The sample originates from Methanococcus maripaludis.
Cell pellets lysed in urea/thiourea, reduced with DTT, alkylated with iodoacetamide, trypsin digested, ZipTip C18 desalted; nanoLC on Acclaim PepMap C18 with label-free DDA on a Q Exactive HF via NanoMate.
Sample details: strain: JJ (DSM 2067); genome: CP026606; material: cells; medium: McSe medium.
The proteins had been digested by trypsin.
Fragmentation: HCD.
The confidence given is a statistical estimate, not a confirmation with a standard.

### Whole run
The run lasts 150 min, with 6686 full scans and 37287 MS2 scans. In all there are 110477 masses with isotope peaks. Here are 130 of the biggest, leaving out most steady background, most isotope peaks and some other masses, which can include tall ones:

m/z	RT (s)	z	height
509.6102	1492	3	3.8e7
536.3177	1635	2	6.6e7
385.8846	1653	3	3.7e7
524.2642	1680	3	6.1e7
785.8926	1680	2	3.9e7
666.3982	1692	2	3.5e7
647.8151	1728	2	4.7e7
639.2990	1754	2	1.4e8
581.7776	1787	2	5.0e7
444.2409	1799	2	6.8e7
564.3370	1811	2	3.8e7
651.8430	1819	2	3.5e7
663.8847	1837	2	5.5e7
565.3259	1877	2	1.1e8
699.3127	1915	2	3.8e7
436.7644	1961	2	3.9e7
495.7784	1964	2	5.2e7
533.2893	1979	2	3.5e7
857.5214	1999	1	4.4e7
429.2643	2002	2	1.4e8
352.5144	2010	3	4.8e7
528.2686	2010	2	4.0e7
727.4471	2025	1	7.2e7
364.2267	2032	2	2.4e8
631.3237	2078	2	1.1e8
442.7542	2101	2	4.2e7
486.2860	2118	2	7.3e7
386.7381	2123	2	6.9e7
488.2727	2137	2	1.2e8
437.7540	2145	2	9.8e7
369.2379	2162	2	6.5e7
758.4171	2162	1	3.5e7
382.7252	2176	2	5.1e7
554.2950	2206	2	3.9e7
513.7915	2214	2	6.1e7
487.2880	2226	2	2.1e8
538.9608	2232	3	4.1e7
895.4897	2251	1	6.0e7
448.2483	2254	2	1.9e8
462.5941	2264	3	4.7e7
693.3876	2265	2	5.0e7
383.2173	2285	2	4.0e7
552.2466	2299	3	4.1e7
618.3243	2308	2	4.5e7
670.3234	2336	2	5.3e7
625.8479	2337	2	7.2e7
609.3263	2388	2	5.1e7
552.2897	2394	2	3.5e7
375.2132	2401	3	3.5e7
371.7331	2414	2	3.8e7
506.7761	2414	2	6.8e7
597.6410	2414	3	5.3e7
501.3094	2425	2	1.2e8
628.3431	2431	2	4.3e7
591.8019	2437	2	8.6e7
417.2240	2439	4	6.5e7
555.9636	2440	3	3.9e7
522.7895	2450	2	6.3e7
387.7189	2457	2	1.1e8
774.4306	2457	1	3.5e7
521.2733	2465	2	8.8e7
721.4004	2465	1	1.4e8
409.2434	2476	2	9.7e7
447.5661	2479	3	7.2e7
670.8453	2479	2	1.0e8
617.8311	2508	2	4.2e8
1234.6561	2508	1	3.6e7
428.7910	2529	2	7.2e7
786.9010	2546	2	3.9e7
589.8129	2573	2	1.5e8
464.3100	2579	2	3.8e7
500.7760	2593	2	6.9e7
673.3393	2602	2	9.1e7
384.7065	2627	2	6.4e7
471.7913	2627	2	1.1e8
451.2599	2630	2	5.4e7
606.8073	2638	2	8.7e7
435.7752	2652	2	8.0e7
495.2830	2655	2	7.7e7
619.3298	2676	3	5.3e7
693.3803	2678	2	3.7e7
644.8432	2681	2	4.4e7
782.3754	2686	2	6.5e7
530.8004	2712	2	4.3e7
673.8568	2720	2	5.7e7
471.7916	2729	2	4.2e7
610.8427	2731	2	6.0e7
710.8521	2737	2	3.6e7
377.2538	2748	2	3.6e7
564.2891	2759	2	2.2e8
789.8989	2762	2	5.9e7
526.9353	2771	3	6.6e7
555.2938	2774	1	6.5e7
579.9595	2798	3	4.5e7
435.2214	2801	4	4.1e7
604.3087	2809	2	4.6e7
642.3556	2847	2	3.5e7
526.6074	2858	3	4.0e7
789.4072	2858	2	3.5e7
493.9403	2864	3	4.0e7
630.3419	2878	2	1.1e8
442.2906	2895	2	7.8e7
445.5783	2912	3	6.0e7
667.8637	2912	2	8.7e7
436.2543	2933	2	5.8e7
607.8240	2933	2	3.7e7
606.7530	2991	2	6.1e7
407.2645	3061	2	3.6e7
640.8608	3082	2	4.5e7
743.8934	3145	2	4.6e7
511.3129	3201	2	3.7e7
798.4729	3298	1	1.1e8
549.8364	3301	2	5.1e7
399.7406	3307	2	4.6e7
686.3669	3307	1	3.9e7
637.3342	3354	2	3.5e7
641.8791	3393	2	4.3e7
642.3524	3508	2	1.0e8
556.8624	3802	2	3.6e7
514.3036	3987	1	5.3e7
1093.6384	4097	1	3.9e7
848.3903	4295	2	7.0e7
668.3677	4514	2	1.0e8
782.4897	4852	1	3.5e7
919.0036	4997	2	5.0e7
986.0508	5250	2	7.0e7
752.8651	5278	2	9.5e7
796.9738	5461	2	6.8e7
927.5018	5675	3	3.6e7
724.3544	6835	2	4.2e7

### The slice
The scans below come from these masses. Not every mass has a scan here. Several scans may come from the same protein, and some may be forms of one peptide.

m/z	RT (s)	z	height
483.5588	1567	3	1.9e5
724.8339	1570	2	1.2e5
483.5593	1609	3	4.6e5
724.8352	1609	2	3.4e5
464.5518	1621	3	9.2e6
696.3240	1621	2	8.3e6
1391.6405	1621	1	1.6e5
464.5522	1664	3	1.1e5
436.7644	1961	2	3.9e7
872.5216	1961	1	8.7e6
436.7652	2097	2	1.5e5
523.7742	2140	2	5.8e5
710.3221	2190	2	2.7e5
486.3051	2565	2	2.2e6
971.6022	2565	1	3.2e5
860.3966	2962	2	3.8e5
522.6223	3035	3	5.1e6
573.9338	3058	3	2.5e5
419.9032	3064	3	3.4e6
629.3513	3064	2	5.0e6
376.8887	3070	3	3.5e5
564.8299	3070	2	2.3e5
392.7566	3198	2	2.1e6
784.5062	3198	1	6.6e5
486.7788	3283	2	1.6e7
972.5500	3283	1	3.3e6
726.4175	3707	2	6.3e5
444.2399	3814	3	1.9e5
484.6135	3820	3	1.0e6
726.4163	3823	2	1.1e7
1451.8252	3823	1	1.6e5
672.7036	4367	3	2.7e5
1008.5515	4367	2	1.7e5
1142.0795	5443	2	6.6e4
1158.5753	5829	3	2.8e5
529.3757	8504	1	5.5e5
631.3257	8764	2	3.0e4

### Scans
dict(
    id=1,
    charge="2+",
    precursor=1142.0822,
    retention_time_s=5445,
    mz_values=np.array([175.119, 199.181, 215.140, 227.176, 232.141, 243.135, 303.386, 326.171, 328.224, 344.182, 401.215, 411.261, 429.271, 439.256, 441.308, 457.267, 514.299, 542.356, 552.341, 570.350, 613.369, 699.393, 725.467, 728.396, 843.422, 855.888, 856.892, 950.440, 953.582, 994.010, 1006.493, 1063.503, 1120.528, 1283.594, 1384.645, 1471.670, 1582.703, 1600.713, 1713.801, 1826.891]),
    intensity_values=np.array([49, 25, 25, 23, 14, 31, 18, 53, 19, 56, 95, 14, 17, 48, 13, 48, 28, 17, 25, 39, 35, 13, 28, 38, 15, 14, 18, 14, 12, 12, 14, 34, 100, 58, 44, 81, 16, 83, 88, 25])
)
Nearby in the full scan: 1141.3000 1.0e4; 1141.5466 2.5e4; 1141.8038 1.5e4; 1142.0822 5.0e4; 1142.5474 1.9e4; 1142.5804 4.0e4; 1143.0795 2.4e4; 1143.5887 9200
Proposed peptide: LETLIIESTYGGYDDVLPER
Certainty: 99%
From: Transcription termination factor FttA (fttA, Q6LZD5)
Peak identities:
y1 +R: 175.12
y3 +PE: 401.22
y4 +L: 514.30
y5 +V: 613.37
y6 +D: 728.40
y7 +D: 843.42
y8 +Y: 1006.49
y9 +G: 1063.50
y10 +G: 1120.53
y11 +Y: 1283.59
y12 +T: 1384.65
y13 +S: 1471.67
y14 +E: 1600.71
y15 +I: 1713.80
y16 +I: 1826.89
b2 +LE: 243.14
b3 +T: 344.18
b4 +L: 457.27
b5 +I: 570.35
y14-H2O: 1582.70
b3-H2O: 326.17
b4-H2O: 439.26
b5-H2O: 552.34
a2: 215.14
a4: 429.27
a5: 542.36
LI-CO internal: 199.18
LI internal: 227.18
TLI internal: 328.22
TLII internal: 441.31

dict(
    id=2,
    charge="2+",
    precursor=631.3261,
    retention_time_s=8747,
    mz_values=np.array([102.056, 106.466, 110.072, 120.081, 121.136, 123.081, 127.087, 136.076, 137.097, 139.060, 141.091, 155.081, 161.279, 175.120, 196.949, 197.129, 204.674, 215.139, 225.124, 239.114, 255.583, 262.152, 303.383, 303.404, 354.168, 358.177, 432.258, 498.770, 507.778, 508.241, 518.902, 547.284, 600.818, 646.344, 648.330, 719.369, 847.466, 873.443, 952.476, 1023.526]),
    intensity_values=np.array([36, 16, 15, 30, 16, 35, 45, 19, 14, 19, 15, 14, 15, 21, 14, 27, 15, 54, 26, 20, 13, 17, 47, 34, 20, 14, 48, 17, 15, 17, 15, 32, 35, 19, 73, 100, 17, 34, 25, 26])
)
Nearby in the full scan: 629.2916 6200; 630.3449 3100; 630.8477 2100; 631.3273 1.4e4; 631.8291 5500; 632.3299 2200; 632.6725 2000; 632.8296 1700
Proposed peptide: no peptide assigned

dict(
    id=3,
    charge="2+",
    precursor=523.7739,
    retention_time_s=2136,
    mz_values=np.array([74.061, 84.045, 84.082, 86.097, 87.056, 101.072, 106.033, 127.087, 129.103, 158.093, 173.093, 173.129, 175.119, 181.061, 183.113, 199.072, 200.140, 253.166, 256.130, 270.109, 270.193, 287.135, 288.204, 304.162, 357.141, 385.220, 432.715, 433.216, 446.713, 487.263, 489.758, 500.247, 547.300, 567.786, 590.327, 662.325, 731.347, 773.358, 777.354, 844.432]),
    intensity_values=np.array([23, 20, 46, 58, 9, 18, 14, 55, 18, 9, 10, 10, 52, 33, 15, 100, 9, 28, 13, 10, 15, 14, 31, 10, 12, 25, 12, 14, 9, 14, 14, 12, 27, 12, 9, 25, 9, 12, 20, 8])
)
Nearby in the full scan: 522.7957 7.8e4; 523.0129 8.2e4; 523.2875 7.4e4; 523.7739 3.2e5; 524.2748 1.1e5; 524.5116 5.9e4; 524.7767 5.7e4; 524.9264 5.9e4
Proposed peptide: LRDDSWVR
Certainty: 99%
From: Transcription termination factor FttA (fttA, Q6LZD5)
Peak identities:
y1 +R: 175.12
y4 +SWV: 547.30
y5 +D: 662.33
y6 +D: 777.35
b2 +LR: 270.19
b3 +D: 385.22
b4 +D: 500.25
b6 +SW: 773.36
y1-NH3: 158.09
b2-NH3: 253.17
immonium L/I: 86.10

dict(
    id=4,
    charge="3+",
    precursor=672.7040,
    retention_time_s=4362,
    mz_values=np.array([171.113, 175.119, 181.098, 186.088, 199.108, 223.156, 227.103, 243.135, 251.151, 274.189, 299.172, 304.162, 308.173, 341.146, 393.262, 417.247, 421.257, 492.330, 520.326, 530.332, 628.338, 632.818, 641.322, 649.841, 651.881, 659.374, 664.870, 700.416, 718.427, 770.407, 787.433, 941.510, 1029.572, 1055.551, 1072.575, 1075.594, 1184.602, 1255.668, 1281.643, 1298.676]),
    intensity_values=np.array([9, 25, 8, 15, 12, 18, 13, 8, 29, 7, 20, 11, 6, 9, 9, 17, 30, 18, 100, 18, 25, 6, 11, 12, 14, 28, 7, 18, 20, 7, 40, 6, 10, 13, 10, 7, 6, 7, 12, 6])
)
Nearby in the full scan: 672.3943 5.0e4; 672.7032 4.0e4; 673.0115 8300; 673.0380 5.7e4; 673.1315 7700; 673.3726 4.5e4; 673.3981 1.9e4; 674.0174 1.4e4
Proposed peptide: HLGLVPTPENK(carb)QELLER
Certainty: 90%
From: Cobyrinate a,c-diamide synthase (cbiA, A0A8T4H4F7)
Peak identities:
y1 +R: 175.12
y2 +E: 304.16
y3 +L: 417.25
y4 +L: 530.33
y5 +E: 659.37
y6 +Q: 787.43
y8 +NK(carb): 1072.58
y10 +PE: 1298.68
y10 2+: 649.84
b2 +HL: 251.15
b3 +G: 308.17
b4 +L: 421.26
b5 +V: 520.33
b7 +PT: 718.43
y6-NH3: 770.41
y7-NH3: 941.51
y8-NH3: 1055.55
y9-NH3: 1184.60
y10-NH3: 1281.64
y10-NH3 2+: 641.32
b7-H2O: 700.42
a2: 223.16
a4: 393.26
a5: 492.33
LG internal: 171.11
PT-H2O internal: 181.10
PT internal: 199.11
PE internal: 227.10
EL internal: 243.14
PEN internal: 341.15

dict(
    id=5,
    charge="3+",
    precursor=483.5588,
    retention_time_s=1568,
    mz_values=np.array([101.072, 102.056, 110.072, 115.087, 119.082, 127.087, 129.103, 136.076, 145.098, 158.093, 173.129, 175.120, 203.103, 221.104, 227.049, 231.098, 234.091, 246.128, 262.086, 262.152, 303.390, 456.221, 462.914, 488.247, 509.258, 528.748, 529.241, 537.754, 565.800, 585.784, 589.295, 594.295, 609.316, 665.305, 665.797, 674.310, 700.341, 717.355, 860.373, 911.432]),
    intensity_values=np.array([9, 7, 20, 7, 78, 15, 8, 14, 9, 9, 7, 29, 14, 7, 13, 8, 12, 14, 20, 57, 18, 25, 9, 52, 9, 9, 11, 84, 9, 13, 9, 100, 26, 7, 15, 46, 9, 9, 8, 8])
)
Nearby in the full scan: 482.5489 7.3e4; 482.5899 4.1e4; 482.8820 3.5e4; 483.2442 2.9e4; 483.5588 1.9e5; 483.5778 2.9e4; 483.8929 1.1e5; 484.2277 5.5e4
Proposed peptide: TC(cam)LYH(cam)QTPESR
Certainty: 90%
From: Transcription termination factor FttA (fttA, Q6LZD5)
Peak identities:
y1 +R: 175.12
y2 +S: 262.15
y4 +PE: 488.25
y5 +T: 589.30
y6 +Q: 717.36
y7 +H(cam): 911.43
y7 2+: 456.22
y8 2+ +Y: 537.75
y9 2+ +L: 594.30
y10 2+ +C(cam): 674.31
b2 +TC(cam): 262.09
b6: 860.37
y1-NH3: 158.09
y8-H2O 2+: 528.75
y8-NH3 2+: 529.24
y9-NH3 2+: 585.78
y10-H2O 2+: 665.31
y10-NH3 2+: 665.80
a2: 234.09
immonium Q: 101.07
immonium E: 102.06
immonium H: 110.07
immonium Y: 136.08

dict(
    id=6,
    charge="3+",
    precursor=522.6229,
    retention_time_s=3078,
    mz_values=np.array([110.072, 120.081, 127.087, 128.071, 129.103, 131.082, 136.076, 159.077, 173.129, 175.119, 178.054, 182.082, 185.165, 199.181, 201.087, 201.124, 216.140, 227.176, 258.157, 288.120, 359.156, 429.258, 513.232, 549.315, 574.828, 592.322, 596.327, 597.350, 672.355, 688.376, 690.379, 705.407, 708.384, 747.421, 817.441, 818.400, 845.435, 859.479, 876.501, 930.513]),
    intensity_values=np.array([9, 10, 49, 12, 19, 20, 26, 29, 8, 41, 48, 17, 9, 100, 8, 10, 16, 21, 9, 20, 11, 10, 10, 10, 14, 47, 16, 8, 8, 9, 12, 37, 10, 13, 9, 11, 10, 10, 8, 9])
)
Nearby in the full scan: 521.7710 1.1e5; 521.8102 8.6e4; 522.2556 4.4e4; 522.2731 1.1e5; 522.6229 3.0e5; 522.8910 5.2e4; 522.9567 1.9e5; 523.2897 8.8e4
Proposed peptide: no peptide assigned

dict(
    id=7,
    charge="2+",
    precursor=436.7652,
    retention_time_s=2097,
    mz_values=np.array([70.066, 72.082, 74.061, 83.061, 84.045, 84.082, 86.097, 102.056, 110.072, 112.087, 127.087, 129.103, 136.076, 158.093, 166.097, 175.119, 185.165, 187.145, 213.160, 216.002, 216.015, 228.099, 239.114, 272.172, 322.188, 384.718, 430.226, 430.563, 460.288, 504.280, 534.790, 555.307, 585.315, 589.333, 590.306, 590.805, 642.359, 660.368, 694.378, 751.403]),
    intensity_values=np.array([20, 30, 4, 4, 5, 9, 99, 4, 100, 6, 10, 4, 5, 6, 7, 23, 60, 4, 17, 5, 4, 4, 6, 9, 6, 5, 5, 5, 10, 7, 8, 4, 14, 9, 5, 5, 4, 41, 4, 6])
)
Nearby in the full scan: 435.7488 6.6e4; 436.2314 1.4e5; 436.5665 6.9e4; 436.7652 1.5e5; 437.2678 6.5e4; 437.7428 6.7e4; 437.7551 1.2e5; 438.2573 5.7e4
Proposed peptide: VIAETIAR
Certainty: 98%
From: Transcription termination factor FttA (fttA, Q6LZD5)
Peak identities:
y1 +R: 175.12
y4 +TIA: 460.29
y5 +E: 589.33
y6 +A: 660.37
b2 +VI: 213.16
y1-NH3: 158.09
y6-H2O: 642.36
a2: 185.17
immonium V: 72.08
immonium T: 74.06
immonium E-H2O: 84.05
immonium L/I: 86.10
immonium E: 102.06
immonium R-NH3: 112.09

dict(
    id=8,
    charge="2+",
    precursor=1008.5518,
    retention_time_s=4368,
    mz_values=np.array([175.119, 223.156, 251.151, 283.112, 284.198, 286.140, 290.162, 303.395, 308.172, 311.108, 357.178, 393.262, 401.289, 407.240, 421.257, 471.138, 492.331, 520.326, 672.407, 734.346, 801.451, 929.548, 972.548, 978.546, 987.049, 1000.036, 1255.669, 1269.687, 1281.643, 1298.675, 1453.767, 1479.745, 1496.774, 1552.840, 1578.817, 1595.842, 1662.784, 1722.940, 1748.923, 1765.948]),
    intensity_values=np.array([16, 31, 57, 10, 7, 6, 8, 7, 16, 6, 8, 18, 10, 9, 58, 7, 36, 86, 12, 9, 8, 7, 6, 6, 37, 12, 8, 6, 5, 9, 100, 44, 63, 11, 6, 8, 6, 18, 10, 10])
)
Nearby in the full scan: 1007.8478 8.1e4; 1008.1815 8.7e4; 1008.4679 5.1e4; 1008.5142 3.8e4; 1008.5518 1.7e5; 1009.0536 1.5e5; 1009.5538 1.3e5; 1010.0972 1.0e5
Proposed peptide: HLGLVPTPENK(carb)QELLER
Certainty: 35%
From: Cobyrinate a,c-diamide synthase (cbiA, A0A8T4H4F7), if the peptide is right
Peak identities:
y1 +R: 175.12
y10: 1298.68
y12 +PT: 1496.77
y13 +V: 1595.84
y15 +GL: 1765.95
b2 +HL: 251.15
b3 +G: 308.17
b4 +L: 421.26
b5 +V: 520.33
y10-NH3: 1281.64
y12-NH3: 1479.75
y13-NH3: 1578.82
y15-NH3: 1748.92
b3-H2O: 290.16
a2: 223.16
a4: 393.26
a5: 492.33
precursor-NH3 2+: 1000.04
LGL internal: 284.20

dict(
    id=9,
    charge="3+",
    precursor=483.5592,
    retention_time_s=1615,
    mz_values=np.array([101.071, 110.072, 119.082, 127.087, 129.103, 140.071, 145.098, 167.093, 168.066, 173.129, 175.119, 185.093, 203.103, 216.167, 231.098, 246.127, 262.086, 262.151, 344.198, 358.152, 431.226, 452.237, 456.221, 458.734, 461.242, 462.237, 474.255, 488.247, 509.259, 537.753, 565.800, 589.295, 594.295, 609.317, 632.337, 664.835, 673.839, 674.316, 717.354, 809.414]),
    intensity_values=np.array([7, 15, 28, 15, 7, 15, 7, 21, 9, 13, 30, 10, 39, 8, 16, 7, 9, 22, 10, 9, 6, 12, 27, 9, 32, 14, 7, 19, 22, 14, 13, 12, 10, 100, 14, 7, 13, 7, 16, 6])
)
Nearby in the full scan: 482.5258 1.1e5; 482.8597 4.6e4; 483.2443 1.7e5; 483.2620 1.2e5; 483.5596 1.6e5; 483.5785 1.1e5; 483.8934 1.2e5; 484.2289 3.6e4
The same precursor as scan 5. Shared peaks include that scan's y2, y4, y5, y6, y7 2+, y8 2+, y9 2+ and y10 2+.
Proposed peptide: TC(cam)LYH(cam)QTPESR
Certainty: 90%
From: Transcription termination factor FttA (fttA, Q6LZD5)
Peak identities:
y1 +R: 175.12
y2 +S: 262.15
y4 +PE: 488.25
y5 +T: 589.30
y6 +Q: 717.35
y7 2+ +H(cam): 456.22
y8 2+ +Y: 537.75
y9 2+ +L: 594.30
y10 2+ +C(cam): 674.32
b2 +TC(cam): 262.09
immonium Q: 101.07
immonium H: 110.07

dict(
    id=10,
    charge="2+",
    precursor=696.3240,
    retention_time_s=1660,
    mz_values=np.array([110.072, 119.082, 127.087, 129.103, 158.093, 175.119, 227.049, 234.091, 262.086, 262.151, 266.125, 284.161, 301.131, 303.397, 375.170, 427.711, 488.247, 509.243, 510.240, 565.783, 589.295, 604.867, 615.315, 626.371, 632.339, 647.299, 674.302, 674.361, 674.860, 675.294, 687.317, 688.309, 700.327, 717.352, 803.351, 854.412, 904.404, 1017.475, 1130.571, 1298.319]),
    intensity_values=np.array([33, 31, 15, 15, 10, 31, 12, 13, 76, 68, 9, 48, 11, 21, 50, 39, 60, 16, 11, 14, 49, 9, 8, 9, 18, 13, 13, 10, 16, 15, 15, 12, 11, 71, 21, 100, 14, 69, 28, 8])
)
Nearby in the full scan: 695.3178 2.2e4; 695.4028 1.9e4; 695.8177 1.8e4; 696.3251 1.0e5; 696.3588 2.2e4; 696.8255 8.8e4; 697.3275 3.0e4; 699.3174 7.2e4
Against scan 5, the neutral mass is about 57.02 Da lighter. Shared peaks include that scan's b2, y1, y2, y4, y5 and y6. Moved by the same mass, divided by the ion's charge: scan 5's b6 to 803.35, y7 to 854.41, y7 2+ to 427.71, y8 2+ to 509.24, y9 2+ to 565.78.
Proposed peptide: TC(cam)LYHQTPESR
Certainty: 99%
From: Transcription termination factor FttA (fttA, Q6LZD5)
Peak identities:
y1 +R: 175.12
y2 +S: 262.15
y4 +PE: 488.25
y5 +T: 589.30
y6 +Q: 717.35
y7 +H: 854.41
y7 2+: 427.71
y8 +Y: 1017.48
y8 2+: 509.24
y9 +L: 1130.57
y9 2+: 565.78
b2 +TC(cam): 262.09
b3 +L: 375.17
b5 +YH: 675.29
b6 +Q: 803.35
b7 +T: 904.40
y1-NH3: 158.09
y6-NH3: 700.33
a2: 234.09
a5: 647.30
precursor-H2O 2+: 687.32
HQ internal: 266.13
YH internal: 301.13
immonium H: 110.07

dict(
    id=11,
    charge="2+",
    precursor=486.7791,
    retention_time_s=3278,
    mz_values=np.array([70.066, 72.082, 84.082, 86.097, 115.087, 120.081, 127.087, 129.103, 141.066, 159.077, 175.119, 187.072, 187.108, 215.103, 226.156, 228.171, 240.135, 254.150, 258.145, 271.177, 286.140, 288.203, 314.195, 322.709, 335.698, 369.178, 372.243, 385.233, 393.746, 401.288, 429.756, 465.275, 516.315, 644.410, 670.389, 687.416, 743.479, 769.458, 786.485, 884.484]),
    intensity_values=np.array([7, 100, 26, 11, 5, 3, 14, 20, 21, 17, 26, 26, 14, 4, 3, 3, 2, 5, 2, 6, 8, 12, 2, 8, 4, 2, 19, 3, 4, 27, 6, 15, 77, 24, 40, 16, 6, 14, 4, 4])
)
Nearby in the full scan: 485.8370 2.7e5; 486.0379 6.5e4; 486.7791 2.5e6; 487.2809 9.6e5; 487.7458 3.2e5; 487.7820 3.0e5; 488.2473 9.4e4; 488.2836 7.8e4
Proposed peptide: ADVK(carb)DILR
Certainty: 90%
From: Transcription termination factor FttA (fttA, Q6LZD5)
Peak identities:
y1 +R: 175.12
y2 +L: 288.20
y3 +I: 401.29
y4 +D: 516.32
y5 +K(carb): 687.42
y6 +V: 786.49
y6 2+: 393.75
b2 +AD: 187.07
b3 +V: 286.14
y2-NH3: 271.18
y5-NH3: 670.39
y5-NH3 2+: 335.70
y6-NH3: 769.46
y6-NH3 2+: 385.23
y7-NH3: 884.48
a2: 159.08
a3: 258.15
DV-CO internal: 187.11
DV internal: 215.10
immonium V: 72.08
immonium L/I: 86.10

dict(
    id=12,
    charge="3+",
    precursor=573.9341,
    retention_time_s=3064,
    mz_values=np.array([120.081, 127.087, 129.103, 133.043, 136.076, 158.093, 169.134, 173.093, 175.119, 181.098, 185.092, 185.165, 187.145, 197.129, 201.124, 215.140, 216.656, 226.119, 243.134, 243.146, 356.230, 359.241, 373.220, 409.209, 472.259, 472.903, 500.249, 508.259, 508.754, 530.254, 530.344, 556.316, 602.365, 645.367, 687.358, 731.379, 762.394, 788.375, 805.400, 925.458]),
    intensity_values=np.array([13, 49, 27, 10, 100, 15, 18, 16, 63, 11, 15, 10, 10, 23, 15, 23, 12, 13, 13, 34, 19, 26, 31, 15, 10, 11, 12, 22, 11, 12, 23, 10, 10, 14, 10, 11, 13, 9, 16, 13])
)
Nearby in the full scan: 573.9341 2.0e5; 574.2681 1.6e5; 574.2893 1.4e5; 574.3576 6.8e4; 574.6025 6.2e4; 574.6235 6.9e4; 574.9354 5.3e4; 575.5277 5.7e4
Proposed peptide: YGYDGPVYC(cam)TK(carb)PTR
Certainty: 25%
Runners-up: (carb)-YGYDGPVYC(cam)TKPTR, probability 15%
Too few site-determining ions to place the modification firmly.
From: Transcription termination factor FttA (fttA, Q6LZD5), if the peptide is right
Peak identities for the first candidate:
y1 +R: 175.12
y3 +PT: 373.22
y5 +TK(carb): 645.37
y6 +C(cam): 805.40
y1-NH3: 158.09
y6-NH3: 788.38
immonium C(cam): 133.04
immonium Y: 136.08

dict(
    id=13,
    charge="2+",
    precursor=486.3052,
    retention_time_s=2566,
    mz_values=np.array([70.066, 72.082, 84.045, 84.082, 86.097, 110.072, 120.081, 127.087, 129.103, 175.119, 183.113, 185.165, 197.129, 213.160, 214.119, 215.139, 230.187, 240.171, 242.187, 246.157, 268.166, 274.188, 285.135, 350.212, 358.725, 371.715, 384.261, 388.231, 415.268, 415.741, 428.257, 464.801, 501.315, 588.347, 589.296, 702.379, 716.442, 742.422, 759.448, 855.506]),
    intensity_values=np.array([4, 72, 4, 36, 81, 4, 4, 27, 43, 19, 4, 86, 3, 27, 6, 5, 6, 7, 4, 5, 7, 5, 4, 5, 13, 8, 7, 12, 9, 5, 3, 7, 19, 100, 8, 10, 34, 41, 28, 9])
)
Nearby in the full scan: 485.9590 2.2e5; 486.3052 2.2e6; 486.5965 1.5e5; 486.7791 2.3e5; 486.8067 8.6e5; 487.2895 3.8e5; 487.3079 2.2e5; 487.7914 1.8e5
Proposed peptide: KGVVQITAR
Certainty: 90%
From: Replicative DNA helicase Mcm (HNP96_000037, A0A7J9S8W2)
Peak identities:
y1 +R: 175.12
y2 +A: 246.16
y5 +QIT: 588.35
b4: 384.26
b3-NH3: 268.17
immonium V: 72.08
immonium Q-NH3: 84.05
immonium K-NH3: 84.08
immonium L/I: 86.10

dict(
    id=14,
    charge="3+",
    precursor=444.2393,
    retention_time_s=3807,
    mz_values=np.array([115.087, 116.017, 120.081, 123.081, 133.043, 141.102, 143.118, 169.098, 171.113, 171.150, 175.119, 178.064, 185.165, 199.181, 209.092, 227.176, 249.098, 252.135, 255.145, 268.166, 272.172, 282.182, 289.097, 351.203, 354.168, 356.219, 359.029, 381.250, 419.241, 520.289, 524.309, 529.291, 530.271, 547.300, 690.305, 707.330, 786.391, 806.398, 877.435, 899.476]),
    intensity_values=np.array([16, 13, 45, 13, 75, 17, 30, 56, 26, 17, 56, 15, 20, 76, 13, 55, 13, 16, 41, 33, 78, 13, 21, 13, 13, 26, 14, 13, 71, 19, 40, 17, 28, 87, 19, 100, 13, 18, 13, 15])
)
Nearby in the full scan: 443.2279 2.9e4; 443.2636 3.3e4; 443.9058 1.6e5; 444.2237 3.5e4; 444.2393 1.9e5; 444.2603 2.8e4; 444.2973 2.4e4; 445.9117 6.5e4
Proposed peptide: LLEPAVC(cam)QFPR via the M+1 peak
Certainty: 99%
From: Transcription termination factor FttA (fttA, Q6LZD5)
Peak identities:
y1 +R: 175.12
y2 +P: 272.17
y3 +F: 419.24
y4 +Q: 547.30
y5 +C(cam): 707.33
y5 2+: 354.17
y6 +V: 806.40
y7 +A: 877.44
b2 +LL: 227.18
b3 +E: 356.22
b5 +PA: 524.31
y2-NH3: 255.15
y4-H2O: 529.29
y4-NH3: 530.27
y5-NH3: 690.31
a2: 199.18
PA-CO internal: 141.10
AV-CO internal: 143.12
PA internal: 169.10
AV internal: 171.11
PAV internal: 268.17
C(cam)Q internal: 289.10
immonium F: 120.08
immonium C(cam): 133.04

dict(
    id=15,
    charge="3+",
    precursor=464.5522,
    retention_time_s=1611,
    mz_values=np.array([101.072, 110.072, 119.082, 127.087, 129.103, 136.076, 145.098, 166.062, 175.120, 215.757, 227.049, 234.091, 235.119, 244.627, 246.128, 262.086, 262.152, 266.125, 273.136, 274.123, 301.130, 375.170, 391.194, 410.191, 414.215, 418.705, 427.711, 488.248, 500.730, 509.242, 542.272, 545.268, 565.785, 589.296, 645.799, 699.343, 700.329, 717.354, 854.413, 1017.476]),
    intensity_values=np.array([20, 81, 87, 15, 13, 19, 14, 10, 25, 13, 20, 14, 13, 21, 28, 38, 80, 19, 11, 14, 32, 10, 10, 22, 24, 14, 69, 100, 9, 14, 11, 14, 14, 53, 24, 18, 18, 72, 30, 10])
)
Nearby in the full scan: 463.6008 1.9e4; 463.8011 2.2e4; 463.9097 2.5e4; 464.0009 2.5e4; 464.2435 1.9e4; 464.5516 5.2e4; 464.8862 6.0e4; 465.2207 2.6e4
The same neutral mass as scan 10, in a different charge state. Shared peaks include scan 10's y4, y5, y6, y7, y7 2+, y8, y8 2+ and y9 2+.
Proposed peptide: TC(cam)LYHQTPESR
Certainty: 99%
From: Transcription termination factor FttA (fttA, Q6LZD5)
Peak identities:
y1 +R: 175.12
y2 +S: 262.15
y3 +E: 391.19
y4 +P: 488.25
y4 2+: 244.63
y5 +T: 589.30
y6 +Q: 717.35
y7 +H: 854.41
y7 2+: 427.71
y8 +Y: 1017.48
y8 2+: 509.24
y9 2+ +L: 565.79
y10 2+ +C(cam): 645.80
b2 +TC(cam): 262.09
b3 +L: 375.17
y6-H2O: 699.34
y6-NH3: 700.33
y7-H2O 2+: 418.71
y8-NH3 2+: 500.73
a2: 234.09
C(cam)L-CO internal: 246.13
HQ internal: 266.13
YH-CO internal: 273.14
C(cam)L internal: 274.12
YH internal: 301.13
LYH internal: 414.22
LYHQ internal: 542.27
immonium Q: 101.07
immonium H: 110.07
immonium Y: 136.08

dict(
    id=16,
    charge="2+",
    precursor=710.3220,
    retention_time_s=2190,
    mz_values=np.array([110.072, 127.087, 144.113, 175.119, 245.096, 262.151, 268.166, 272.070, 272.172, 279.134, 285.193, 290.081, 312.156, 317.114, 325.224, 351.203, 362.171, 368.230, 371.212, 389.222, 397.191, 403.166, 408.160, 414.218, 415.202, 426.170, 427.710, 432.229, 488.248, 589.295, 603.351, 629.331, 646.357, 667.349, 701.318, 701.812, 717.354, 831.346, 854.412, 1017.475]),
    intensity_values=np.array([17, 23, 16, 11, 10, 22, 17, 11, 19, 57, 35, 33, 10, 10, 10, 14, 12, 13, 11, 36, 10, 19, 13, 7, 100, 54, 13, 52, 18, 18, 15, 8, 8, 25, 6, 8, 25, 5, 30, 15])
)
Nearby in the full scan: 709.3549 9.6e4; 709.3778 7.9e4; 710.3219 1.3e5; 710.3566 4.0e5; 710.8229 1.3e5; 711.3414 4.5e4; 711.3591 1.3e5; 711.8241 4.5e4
Against scan 15, this peptide measures about 27.99 Da heavier. Recurring here: scan 15's y1, y2, y4, y5, y6, y7, y7 2+ and y8. Moved by the same mass: that scan's b2 to 290.08, b3 to 403.17.
Proposed peptide: (fo)-TC(cam)LYHQTPESR
Certainty: 85%
From: Transcription termination factor FttA (fttA, Q6LZD5)
Peak identities:
y1 +R: 175.12
y2 +S: 262.15
y4 +PE: 488.25
y5 +T: 589.30
y6 +Q: 717.35
y7 +H: 854.41
y7 2+: 427.71
y8 +Y: 1017.48
b2 +(fo)-TC(cam): 290.08
b3 +L: 403.17
b6 +YHQ: 831.35
b2-H2O: 272.07
precursor-H2O 2+: 701.32
precursor-NH3 2+: 701.81
LYH internal: 414.22
immonium H: 110.07

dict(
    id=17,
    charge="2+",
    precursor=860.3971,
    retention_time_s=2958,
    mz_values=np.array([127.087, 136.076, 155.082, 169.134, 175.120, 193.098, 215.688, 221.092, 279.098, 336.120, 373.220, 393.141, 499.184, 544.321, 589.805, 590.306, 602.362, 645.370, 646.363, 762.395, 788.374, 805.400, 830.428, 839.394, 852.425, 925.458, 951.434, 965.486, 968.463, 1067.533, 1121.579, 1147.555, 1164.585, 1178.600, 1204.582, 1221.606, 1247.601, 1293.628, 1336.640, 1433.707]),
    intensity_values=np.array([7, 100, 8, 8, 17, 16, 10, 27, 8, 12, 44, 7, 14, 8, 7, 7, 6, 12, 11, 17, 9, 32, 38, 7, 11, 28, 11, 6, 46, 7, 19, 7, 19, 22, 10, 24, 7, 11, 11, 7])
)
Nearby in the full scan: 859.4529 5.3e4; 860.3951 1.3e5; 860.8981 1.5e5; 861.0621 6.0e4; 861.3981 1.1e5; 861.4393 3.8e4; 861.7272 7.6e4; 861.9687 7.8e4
Proposed peptide: YGYDGPVYC(cam)TK(carb)PTR
Certainty: 90%
From: Transcription termination factor FttA (fttA, Q6LZD5)
Peak identities:
y1 +R: 175.12
y3 +PT: 373.22
y4 +K(carb): 544.32
y5 +T: 645.37
y6 +C(cam): 805.40
y7 +Y: 968.46
y8 +V: 1067.53
y9 +P: 1164.59
y10 +G: 1221.61
y11 +D: 1336.64
b2 +YG: 221.09
b4 +YD: 499.18
y6-NH3: 788.37
y7-NH3: 951.43
y9-NH3: 1147.56
y10-NH3: 1204.58
a2: 193.10
GP-CO internal: 127.09
GP internal: 155.08
YD internal: 279.10
GYD internal: 336.12
GYDG internal: 393.14
immonium Y: 136.08

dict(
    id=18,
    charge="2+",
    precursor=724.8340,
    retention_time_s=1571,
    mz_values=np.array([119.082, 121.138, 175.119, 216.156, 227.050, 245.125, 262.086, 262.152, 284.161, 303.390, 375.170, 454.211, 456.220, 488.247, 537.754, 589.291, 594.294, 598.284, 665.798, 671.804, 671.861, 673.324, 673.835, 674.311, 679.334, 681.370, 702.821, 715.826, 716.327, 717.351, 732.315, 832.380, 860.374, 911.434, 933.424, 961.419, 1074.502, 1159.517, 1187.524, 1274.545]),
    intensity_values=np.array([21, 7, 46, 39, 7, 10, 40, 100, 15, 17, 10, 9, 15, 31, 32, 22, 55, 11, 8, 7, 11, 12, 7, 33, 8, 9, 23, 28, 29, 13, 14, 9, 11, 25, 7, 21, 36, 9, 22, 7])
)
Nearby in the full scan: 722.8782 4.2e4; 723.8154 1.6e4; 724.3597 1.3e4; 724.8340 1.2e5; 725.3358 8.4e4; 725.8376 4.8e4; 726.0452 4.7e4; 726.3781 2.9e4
The same neutral mass as scan 5, at another charge and at about the same time. The peaks in common include scan 5's y4, y5, y6, y7, y7 2+, y8 2+, y9 2+ and y10 2+.
Proposed peptide: TC(cam)LYH(cam)QTPESR
Certainty: 90%
From: Transcription termination factor FttA (fttA, Q6LZD5)
Peak identities:
y1 +R: 175.12
y2 +S: 262.15
y4 +PE: 488.25
y5 +T: 589.29
y6 +Q: 717.35
y7 +H(cam): 911.43
y7 2+: 456.22
y8 +Y: 1074.50
y8 2+: 537.75
y9 2+ +L: 594.29
y10 2+ +C(cam): 674.31
b2 +TC(cam): 262.09
b3 +L: 375.17
b5 +YH(cam): 732.32
b6 +Q: 860.37
b7 +T: 961.42
b9 +PE: 1187.52
b10 +S: 1274.55
y2-NH3: 245.13
y10-NH3 2+: 665.80
a6: 832.38
a7: 933.42
a9: 1159.52
precursor-H2O 2+: 715.83
precursor-NH3 2+: 716.33

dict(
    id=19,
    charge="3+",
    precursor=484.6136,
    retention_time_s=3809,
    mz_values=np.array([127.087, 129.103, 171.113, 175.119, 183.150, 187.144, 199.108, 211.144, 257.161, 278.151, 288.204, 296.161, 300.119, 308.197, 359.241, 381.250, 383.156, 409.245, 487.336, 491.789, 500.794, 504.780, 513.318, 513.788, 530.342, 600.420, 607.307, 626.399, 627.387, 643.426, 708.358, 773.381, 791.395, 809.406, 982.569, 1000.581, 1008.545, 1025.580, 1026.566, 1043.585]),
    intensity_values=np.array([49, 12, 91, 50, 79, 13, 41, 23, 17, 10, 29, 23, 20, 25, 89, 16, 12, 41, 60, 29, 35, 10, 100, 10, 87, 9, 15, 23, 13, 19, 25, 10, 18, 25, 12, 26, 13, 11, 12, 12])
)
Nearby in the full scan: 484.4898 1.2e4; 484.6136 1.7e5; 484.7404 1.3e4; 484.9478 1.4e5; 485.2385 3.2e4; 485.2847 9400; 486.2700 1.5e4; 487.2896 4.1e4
Proposed peptide: TPPIPSDTIK(carb)AIR
Certainty: 90%
From: Transcription termination factor FttA (fttA, Q6LZD5)
Peak identities:
y1 +R: 175.12
y2 +I: 288.20
y3 +A: 359.24
y4 +K(carb): 530.34
y5 +I: 643.43
y9: 1043.59
b2 +TP: 199.11
b3 +P: 296.16
b4 +I: 409.25
b7 +PSD: 708.36
b8 +T: 809.41
y4-NH3: 513.32
y4-NH3 2+: 257.16
y5-NH3: 626.40
y9-H2O: 1025.58
y9-NH3: 1026.57
y9-NH3 2+: 513.79
b3-H2O: 278.15
b8-H2O: 791.40
a2: 171.11
a4: 381.25
PI-CO internal: 183.15
PI internal: 211.14
PSD internal: 300.12
PPI internal: 308.20
PPIPSD internal: 607.31

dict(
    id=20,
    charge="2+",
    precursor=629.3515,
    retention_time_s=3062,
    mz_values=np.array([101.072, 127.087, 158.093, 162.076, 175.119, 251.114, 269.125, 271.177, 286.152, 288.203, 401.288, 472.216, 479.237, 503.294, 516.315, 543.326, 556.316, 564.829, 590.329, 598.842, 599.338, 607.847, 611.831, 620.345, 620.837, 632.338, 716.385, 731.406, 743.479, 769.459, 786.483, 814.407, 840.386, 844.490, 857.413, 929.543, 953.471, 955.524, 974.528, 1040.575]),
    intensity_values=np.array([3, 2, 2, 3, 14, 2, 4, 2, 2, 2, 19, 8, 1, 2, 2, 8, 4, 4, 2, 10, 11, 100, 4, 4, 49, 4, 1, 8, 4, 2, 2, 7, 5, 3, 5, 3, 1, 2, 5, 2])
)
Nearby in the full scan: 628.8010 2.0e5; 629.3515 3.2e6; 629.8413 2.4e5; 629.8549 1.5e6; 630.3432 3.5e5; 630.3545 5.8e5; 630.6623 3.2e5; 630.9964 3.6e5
Against scan 11, the neutral mass is about 285.14 Da heavier. Recurring here: that scan's y1, y2, y3, y4 and y6. Shifted by that mass: scan 11's b2 to 472.22 (b4 here).
Proposed peptide: ERADVK(carb)DILR
Certainty: 90%
From: Transcription termination factor FttA (fttA, Q6LZD5)
Peak identities:
y1 +R: 175.12
y2 +L: 288.20
y3 +I: 401.29
y4 +D: 516.32
y6 +VK(carb): 786.48
y9 2+ +RAD: 564.83
b2 +ER: 286.15
b4 +AD: 472.22
b7 +VK(carb)D: 857.41
y1-NH3: 158.09
y2-NH3: 271.18
y6-NH3: 769.46
y8-NH3: 955.52
y9-NH3 2+: 556.32
b2-NH3: 269.13
b7-NH3: 840.39
b8-NH3: 953.47
precursor-H2O 2+: 620.35
precursor-NH3 2+: 620.84

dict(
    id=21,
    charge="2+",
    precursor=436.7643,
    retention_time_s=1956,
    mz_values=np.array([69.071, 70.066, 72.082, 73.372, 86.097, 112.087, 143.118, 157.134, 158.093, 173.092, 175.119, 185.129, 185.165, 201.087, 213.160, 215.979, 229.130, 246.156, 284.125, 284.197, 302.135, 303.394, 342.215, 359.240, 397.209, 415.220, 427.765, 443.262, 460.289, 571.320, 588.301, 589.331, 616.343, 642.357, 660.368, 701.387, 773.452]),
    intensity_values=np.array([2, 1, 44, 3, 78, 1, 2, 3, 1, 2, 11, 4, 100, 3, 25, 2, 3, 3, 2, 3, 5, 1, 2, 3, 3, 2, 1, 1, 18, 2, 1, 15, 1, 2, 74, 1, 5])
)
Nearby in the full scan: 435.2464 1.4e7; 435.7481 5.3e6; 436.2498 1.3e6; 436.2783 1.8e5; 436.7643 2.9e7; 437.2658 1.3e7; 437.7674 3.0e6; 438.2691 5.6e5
Same precursor as scan 7, but 2 min earlier. Recurring here: that scan's b2, y1, y4, y5 and y6.
Proposed peptide: VIAETIAR
Certainty: 99%
From: Transcription termination factor FttA (fttA, Q6LZD5)
Peak identities:
y1 +R: 175.12
y2 +A: 246.16
y3 +I: 359.24
y4 +T: 460.29
y5 +E: 589.33
y6 +A: 660.37
y7 +I: 773.45
b2 +VI: 213.16
b3 +A: 284.20
y1-NH3: 158.09
y2-NH3: 229.13
y3-NH3: 342.22
y4-NH3: 443.26
y5-H2O: 571.32
y6-H2O: 642.36
a2: 185.17
IA-CO internal: 157.13
AE-CO internal: 173.09
IA internal: 185.13
AE internal: 201.09
AET-H2O internal: 284.13
AET internal: 302.14
IAET internal: 415.22
immonium V: 72.08
immonium L/I: 86.10
immonium R-NH3: 112.09

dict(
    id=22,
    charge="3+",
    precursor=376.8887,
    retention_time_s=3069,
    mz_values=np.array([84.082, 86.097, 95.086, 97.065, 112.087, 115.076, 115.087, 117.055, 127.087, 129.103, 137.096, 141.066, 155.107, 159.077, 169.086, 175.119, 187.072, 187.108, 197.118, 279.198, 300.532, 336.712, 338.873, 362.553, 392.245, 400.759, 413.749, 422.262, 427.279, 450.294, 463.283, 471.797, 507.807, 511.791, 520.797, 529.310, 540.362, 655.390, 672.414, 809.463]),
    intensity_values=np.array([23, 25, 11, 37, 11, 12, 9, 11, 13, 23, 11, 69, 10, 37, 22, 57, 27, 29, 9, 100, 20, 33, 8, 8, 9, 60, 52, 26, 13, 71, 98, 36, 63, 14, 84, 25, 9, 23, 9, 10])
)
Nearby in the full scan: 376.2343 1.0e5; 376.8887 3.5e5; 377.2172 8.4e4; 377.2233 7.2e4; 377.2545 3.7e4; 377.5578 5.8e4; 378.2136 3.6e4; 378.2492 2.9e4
Compared with scan 11, this peptide measures about 156.10 Da heavier. Recurring here: that scan's b2 and y1. Shifted by that mass, divided by the ion's charge: scan 11's y4 to 672.41 (y5 here), y6 2+ to 471.80 (y7 2+ here).
Proposed peptide: ADVK(carb)DILRR
Certainty: 85%
From: Transcription termination factor FttA (fttA, Q6LZD5)
Peak identities:
y1 +R: 175.12
y4 2+ +ILR: 279.20
y5 +D: 672.41
y5 2+: 336.71
y6 2+ +K(carb): 422.26
y7 2+ +V: 471.80
y8 2+ +D: 529.31
b2 +AD: 187.07
y3-NH3: 427.28
y4-NH3: 540.36
y5-NH3: 655.39
y6-NH3 2+: 413.75
y7-NH3 2+: 463.28
y8-NH3 2+: 520.80
a2: 159.08
immonium L/I: 86.10
immonium R-NH3: 112.09

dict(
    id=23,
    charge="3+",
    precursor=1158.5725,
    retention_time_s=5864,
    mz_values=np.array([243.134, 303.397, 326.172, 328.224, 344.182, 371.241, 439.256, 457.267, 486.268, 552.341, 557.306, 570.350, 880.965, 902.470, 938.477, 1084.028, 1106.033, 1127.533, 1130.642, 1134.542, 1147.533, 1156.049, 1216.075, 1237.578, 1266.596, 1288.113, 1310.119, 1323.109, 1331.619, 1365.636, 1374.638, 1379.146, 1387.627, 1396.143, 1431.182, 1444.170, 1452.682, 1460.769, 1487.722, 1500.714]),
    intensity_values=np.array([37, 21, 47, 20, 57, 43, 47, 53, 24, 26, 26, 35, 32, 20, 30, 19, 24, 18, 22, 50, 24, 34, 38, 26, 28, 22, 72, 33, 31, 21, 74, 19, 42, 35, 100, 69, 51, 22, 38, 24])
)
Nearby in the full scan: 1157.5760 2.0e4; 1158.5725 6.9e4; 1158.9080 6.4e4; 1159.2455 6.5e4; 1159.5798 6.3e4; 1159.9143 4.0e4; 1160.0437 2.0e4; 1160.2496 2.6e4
Proposed peptide: unassigned

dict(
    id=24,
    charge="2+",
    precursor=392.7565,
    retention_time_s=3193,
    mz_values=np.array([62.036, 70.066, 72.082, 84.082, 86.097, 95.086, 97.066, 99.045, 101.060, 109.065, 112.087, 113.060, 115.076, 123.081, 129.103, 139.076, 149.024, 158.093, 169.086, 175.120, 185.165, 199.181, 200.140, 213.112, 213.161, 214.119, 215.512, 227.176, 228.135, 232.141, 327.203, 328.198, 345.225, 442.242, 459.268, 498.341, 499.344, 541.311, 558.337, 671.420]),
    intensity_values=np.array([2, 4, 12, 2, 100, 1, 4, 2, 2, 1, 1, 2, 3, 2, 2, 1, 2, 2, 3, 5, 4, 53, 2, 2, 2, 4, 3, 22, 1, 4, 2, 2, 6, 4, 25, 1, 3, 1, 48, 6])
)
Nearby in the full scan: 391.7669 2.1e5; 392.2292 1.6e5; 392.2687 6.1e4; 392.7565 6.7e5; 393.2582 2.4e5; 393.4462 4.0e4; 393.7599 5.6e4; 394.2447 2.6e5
Proposed peptide: LLVNLGR
Certainty: 99%
From: Uncharacterized protein (HNP91_000075, A0A7J9P941)
Peak identities:
y1 +R: 175.12
y2 +G: 232.14
y3 +L: 345.23
y4 +N: 459.27
y5 +V: 558.34
y6 +L: 671.42
b2 +LL: 227.18
y1-NH3: 158.09
y3-NH3: 328.20
y4-NH3: 442.24
y5-NH3: 541.31
a2: 199.18
LV-CO internal: 185.17
NL-CO internal: 200.14
LV internal: 213.16
VN internal: 214.12
NL internal: 228.14
LVN internal: 327.20
immonium V: 72.08
immonium L/I: 86.10
immonium R-NH3: 112.09

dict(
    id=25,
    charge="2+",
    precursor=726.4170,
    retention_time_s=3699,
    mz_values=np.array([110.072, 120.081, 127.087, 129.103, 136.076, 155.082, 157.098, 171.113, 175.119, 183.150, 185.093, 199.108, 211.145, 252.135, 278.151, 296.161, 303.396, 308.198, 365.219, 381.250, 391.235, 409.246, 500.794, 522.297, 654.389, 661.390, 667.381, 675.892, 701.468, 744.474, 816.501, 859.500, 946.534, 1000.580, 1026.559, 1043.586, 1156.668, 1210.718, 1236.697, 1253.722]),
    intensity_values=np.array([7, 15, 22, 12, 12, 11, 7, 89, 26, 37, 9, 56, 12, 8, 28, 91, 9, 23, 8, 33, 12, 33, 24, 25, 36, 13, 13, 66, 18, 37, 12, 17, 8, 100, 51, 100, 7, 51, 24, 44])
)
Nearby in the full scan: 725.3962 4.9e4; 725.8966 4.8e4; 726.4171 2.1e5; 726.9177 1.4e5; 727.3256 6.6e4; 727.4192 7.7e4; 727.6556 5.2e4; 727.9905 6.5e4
The same neutral mass as scan 19, in a different charge state, but 2 min earlier. Recurring here: scan 19's b2, b3, b4, y1 and y9.
Proposed peptide: TPPIPSDTIK(carb)AIR
Certainty: 80%
From: Transcription termination factor FttA (fttA, Q6LZD5), if the peptide is right
Peak identities:
y1 +R: 175.12
y6: 744.47
y7 +D: 859.50
y8 +S: 946.53
y9 +P: 1043.59
y9 2+: 522.30
y10 +I: 1156.67
y11 +P: 1253.72
y12 2+ +P: 675.89
b2 +TP: 199.11
b3 +P: 296.16
b4 +I: 409.25
y9-NH3: 1026.56
y11-NH3: 1236.70
y12-NH3 2+: 667.38
b3-H2O: 278.15
b4-H2O: 391.24
a2: 171.11
a4: 381.25
PS-CO internal: 157.10
PI-CO internal: 183.15
PS internal: 185.09
PI internal: 211.15
PPI internal: 308.20

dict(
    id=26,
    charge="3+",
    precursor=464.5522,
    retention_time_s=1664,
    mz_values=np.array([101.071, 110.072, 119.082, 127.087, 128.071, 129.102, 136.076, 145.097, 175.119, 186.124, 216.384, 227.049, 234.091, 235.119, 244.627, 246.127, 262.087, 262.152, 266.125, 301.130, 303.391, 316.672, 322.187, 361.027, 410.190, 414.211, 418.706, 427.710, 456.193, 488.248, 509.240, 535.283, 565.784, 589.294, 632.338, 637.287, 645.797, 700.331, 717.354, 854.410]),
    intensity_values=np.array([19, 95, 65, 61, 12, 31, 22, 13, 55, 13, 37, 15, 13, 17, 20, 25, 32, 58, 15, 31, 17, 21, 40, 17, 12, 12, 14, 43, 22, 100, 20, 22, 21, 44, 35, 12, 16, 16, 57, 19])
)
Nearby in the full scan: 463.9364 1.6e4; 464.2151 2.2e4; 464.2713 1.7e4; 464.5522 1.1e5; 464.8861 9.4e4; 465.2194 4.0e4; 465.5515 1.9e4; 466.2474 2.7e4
Same precursor as scan 15. The peaks in common include scan 15's y4 2+, y5, y6, y7, y7 2+, y8 2+, y9 2+ and y10 2+.
Proposed peptide: TC(cam)LYHQTPESR
Certainty: 99%
From: Transcription termination factor FttA (fttA, Q6LZD5)
Peak identities:
y1 +R: 175.12
y2 +S: 262.15
y4 +PE: 488.25
y4 2+: 244.63
y5 +T: 589.29
y6 +Q: 717.35
y7 +H: 854.41
y7 2+: 427.71
y8 2+ +Y: 509.24
y9 2+ +L: 565.78
y10 2+ +C(cam): 645.80
b2 +TC(cam): 262.09
y6-NH3: 700.33
y7-H2O 2+: 418.71
y10-NH3 2+: 637.29
a2: 234.09
HQ internal: 266.13
YH internal: 301.13
immonium Q: 101.07
immonium H: 110.07
immonium Y: 136.08

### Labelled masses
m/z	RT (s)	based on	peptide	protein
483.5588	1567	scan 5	TC(cam)LYH(cam)QTPESR	fttA
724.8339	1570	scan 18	TC(cam)LYH(cam)QTPESR	fttA
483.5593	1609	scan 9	TC(cam)LYH(cam)QTPESR	fttA
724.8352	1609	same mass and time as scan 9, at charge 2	TC(cam)LYH(cam)QTPESR	fttA
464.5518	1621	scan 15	TC(cam)LYHQTPESR	fttA
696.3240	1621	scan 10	TC(cam)LYHQTPESR	fttA
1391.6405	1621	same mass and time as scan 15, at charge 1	TC(cam)LYHQTPESR	fttA
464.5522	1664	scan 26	TC(cam)LYHQTPESR	fttA
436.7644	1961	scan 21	VIAETIAR	fttA
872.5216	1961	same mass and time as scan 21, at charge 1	VIAETIAR	fttA
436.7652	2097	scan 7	VIAETIAR	fttA
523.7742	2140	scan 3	LRDDSWVR	fttA
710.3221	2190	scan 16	(fo)-TC(cam)LYHQTPESR	fttA
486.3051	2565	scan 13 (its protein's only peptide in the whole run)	KGVVQITAR	Replicative DNA helicase Mcm (A0A7J9S8W2) (rests on one peptide)
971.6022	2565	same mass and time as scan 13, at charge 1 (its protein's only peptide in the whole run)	KGVVQITAR	Replicative DNA helicase Mcm (A0A7J9S8W2) (rests on one peptide)
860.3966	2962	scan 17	YGYDGPVYC(cam)TK(carb)PTR	fttA
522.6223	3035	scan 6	no label	-
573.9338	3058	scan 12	YGYDGPVYC(cam)TK(carb)PTR (only a guess)	fttA, if the peptide is right
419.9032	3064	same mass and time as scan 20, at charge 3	ERADVK(carb)DILR	fttA
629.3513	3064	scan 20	ERADVK(carb)DILR	fttA
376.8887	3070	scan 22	ADVK(carb)DILRR	fttA
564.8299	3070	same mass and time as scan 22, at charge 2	ADVK(carb)DILRR	fttA
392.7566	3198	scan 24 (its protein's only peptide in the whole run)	LLVNLGR	Uncharacterized protein (A0A7J9P941) (rests on one peptide)
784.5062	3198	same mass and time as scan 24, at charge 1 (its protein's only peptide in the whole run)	LLVNLGR	Uncharacterized protein (A0A7J9P941) (rests on one peptide)
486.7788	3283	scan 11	ADVK(carb)DILR	fttA
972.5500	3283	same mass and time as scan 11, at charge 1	ADVK(carb)DILR	fttA
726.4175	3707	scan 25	TPPIPSDTIK(carb)AIR (uncertain)	fttA, if the peptide is right
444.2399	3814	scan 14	LLEPAVC(cam)QFPR via the M+1 peak	fttA
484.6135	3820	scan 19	TPPIPSDTIK(carb)AIR	fttA
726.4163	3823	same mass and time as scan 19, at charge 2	TPPIPSDTIK(carb)AIR	fttA
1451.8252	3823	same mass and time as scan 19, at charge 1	TPPIPSDTIK(carb)AIR	fttA
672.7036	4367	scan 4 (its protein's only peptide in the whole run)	HLGLVPTPENK(carb)QELLER	cbiA (rests on one peptide)
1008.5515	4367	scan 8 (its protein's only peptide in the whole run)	HLGLVPTPENK(carb)QELLER (only a guess)	cbiA, if the peptide is right (rests on one peptide)
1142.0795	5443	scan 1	LETLIIESTYGGYDDVLPER	fttA
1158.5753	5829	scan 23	no label	-
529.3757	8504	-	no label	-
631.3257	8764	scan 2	no label	-

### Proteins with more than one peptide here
- Scans 1, 3, 5, 7, 9, 10, 11, 14, 15, 16, 17, 18, 19, 20, 21, 22 and 26: 10 peptides of Transcription termination factor FttA (fttA, Q6LZD5). These scans cover residues 135-147, 153-163, 174-181, 194-204, 256-269, 359-389 and 399-406 of its 635 residues. Scans 12 and 25 may belong here too.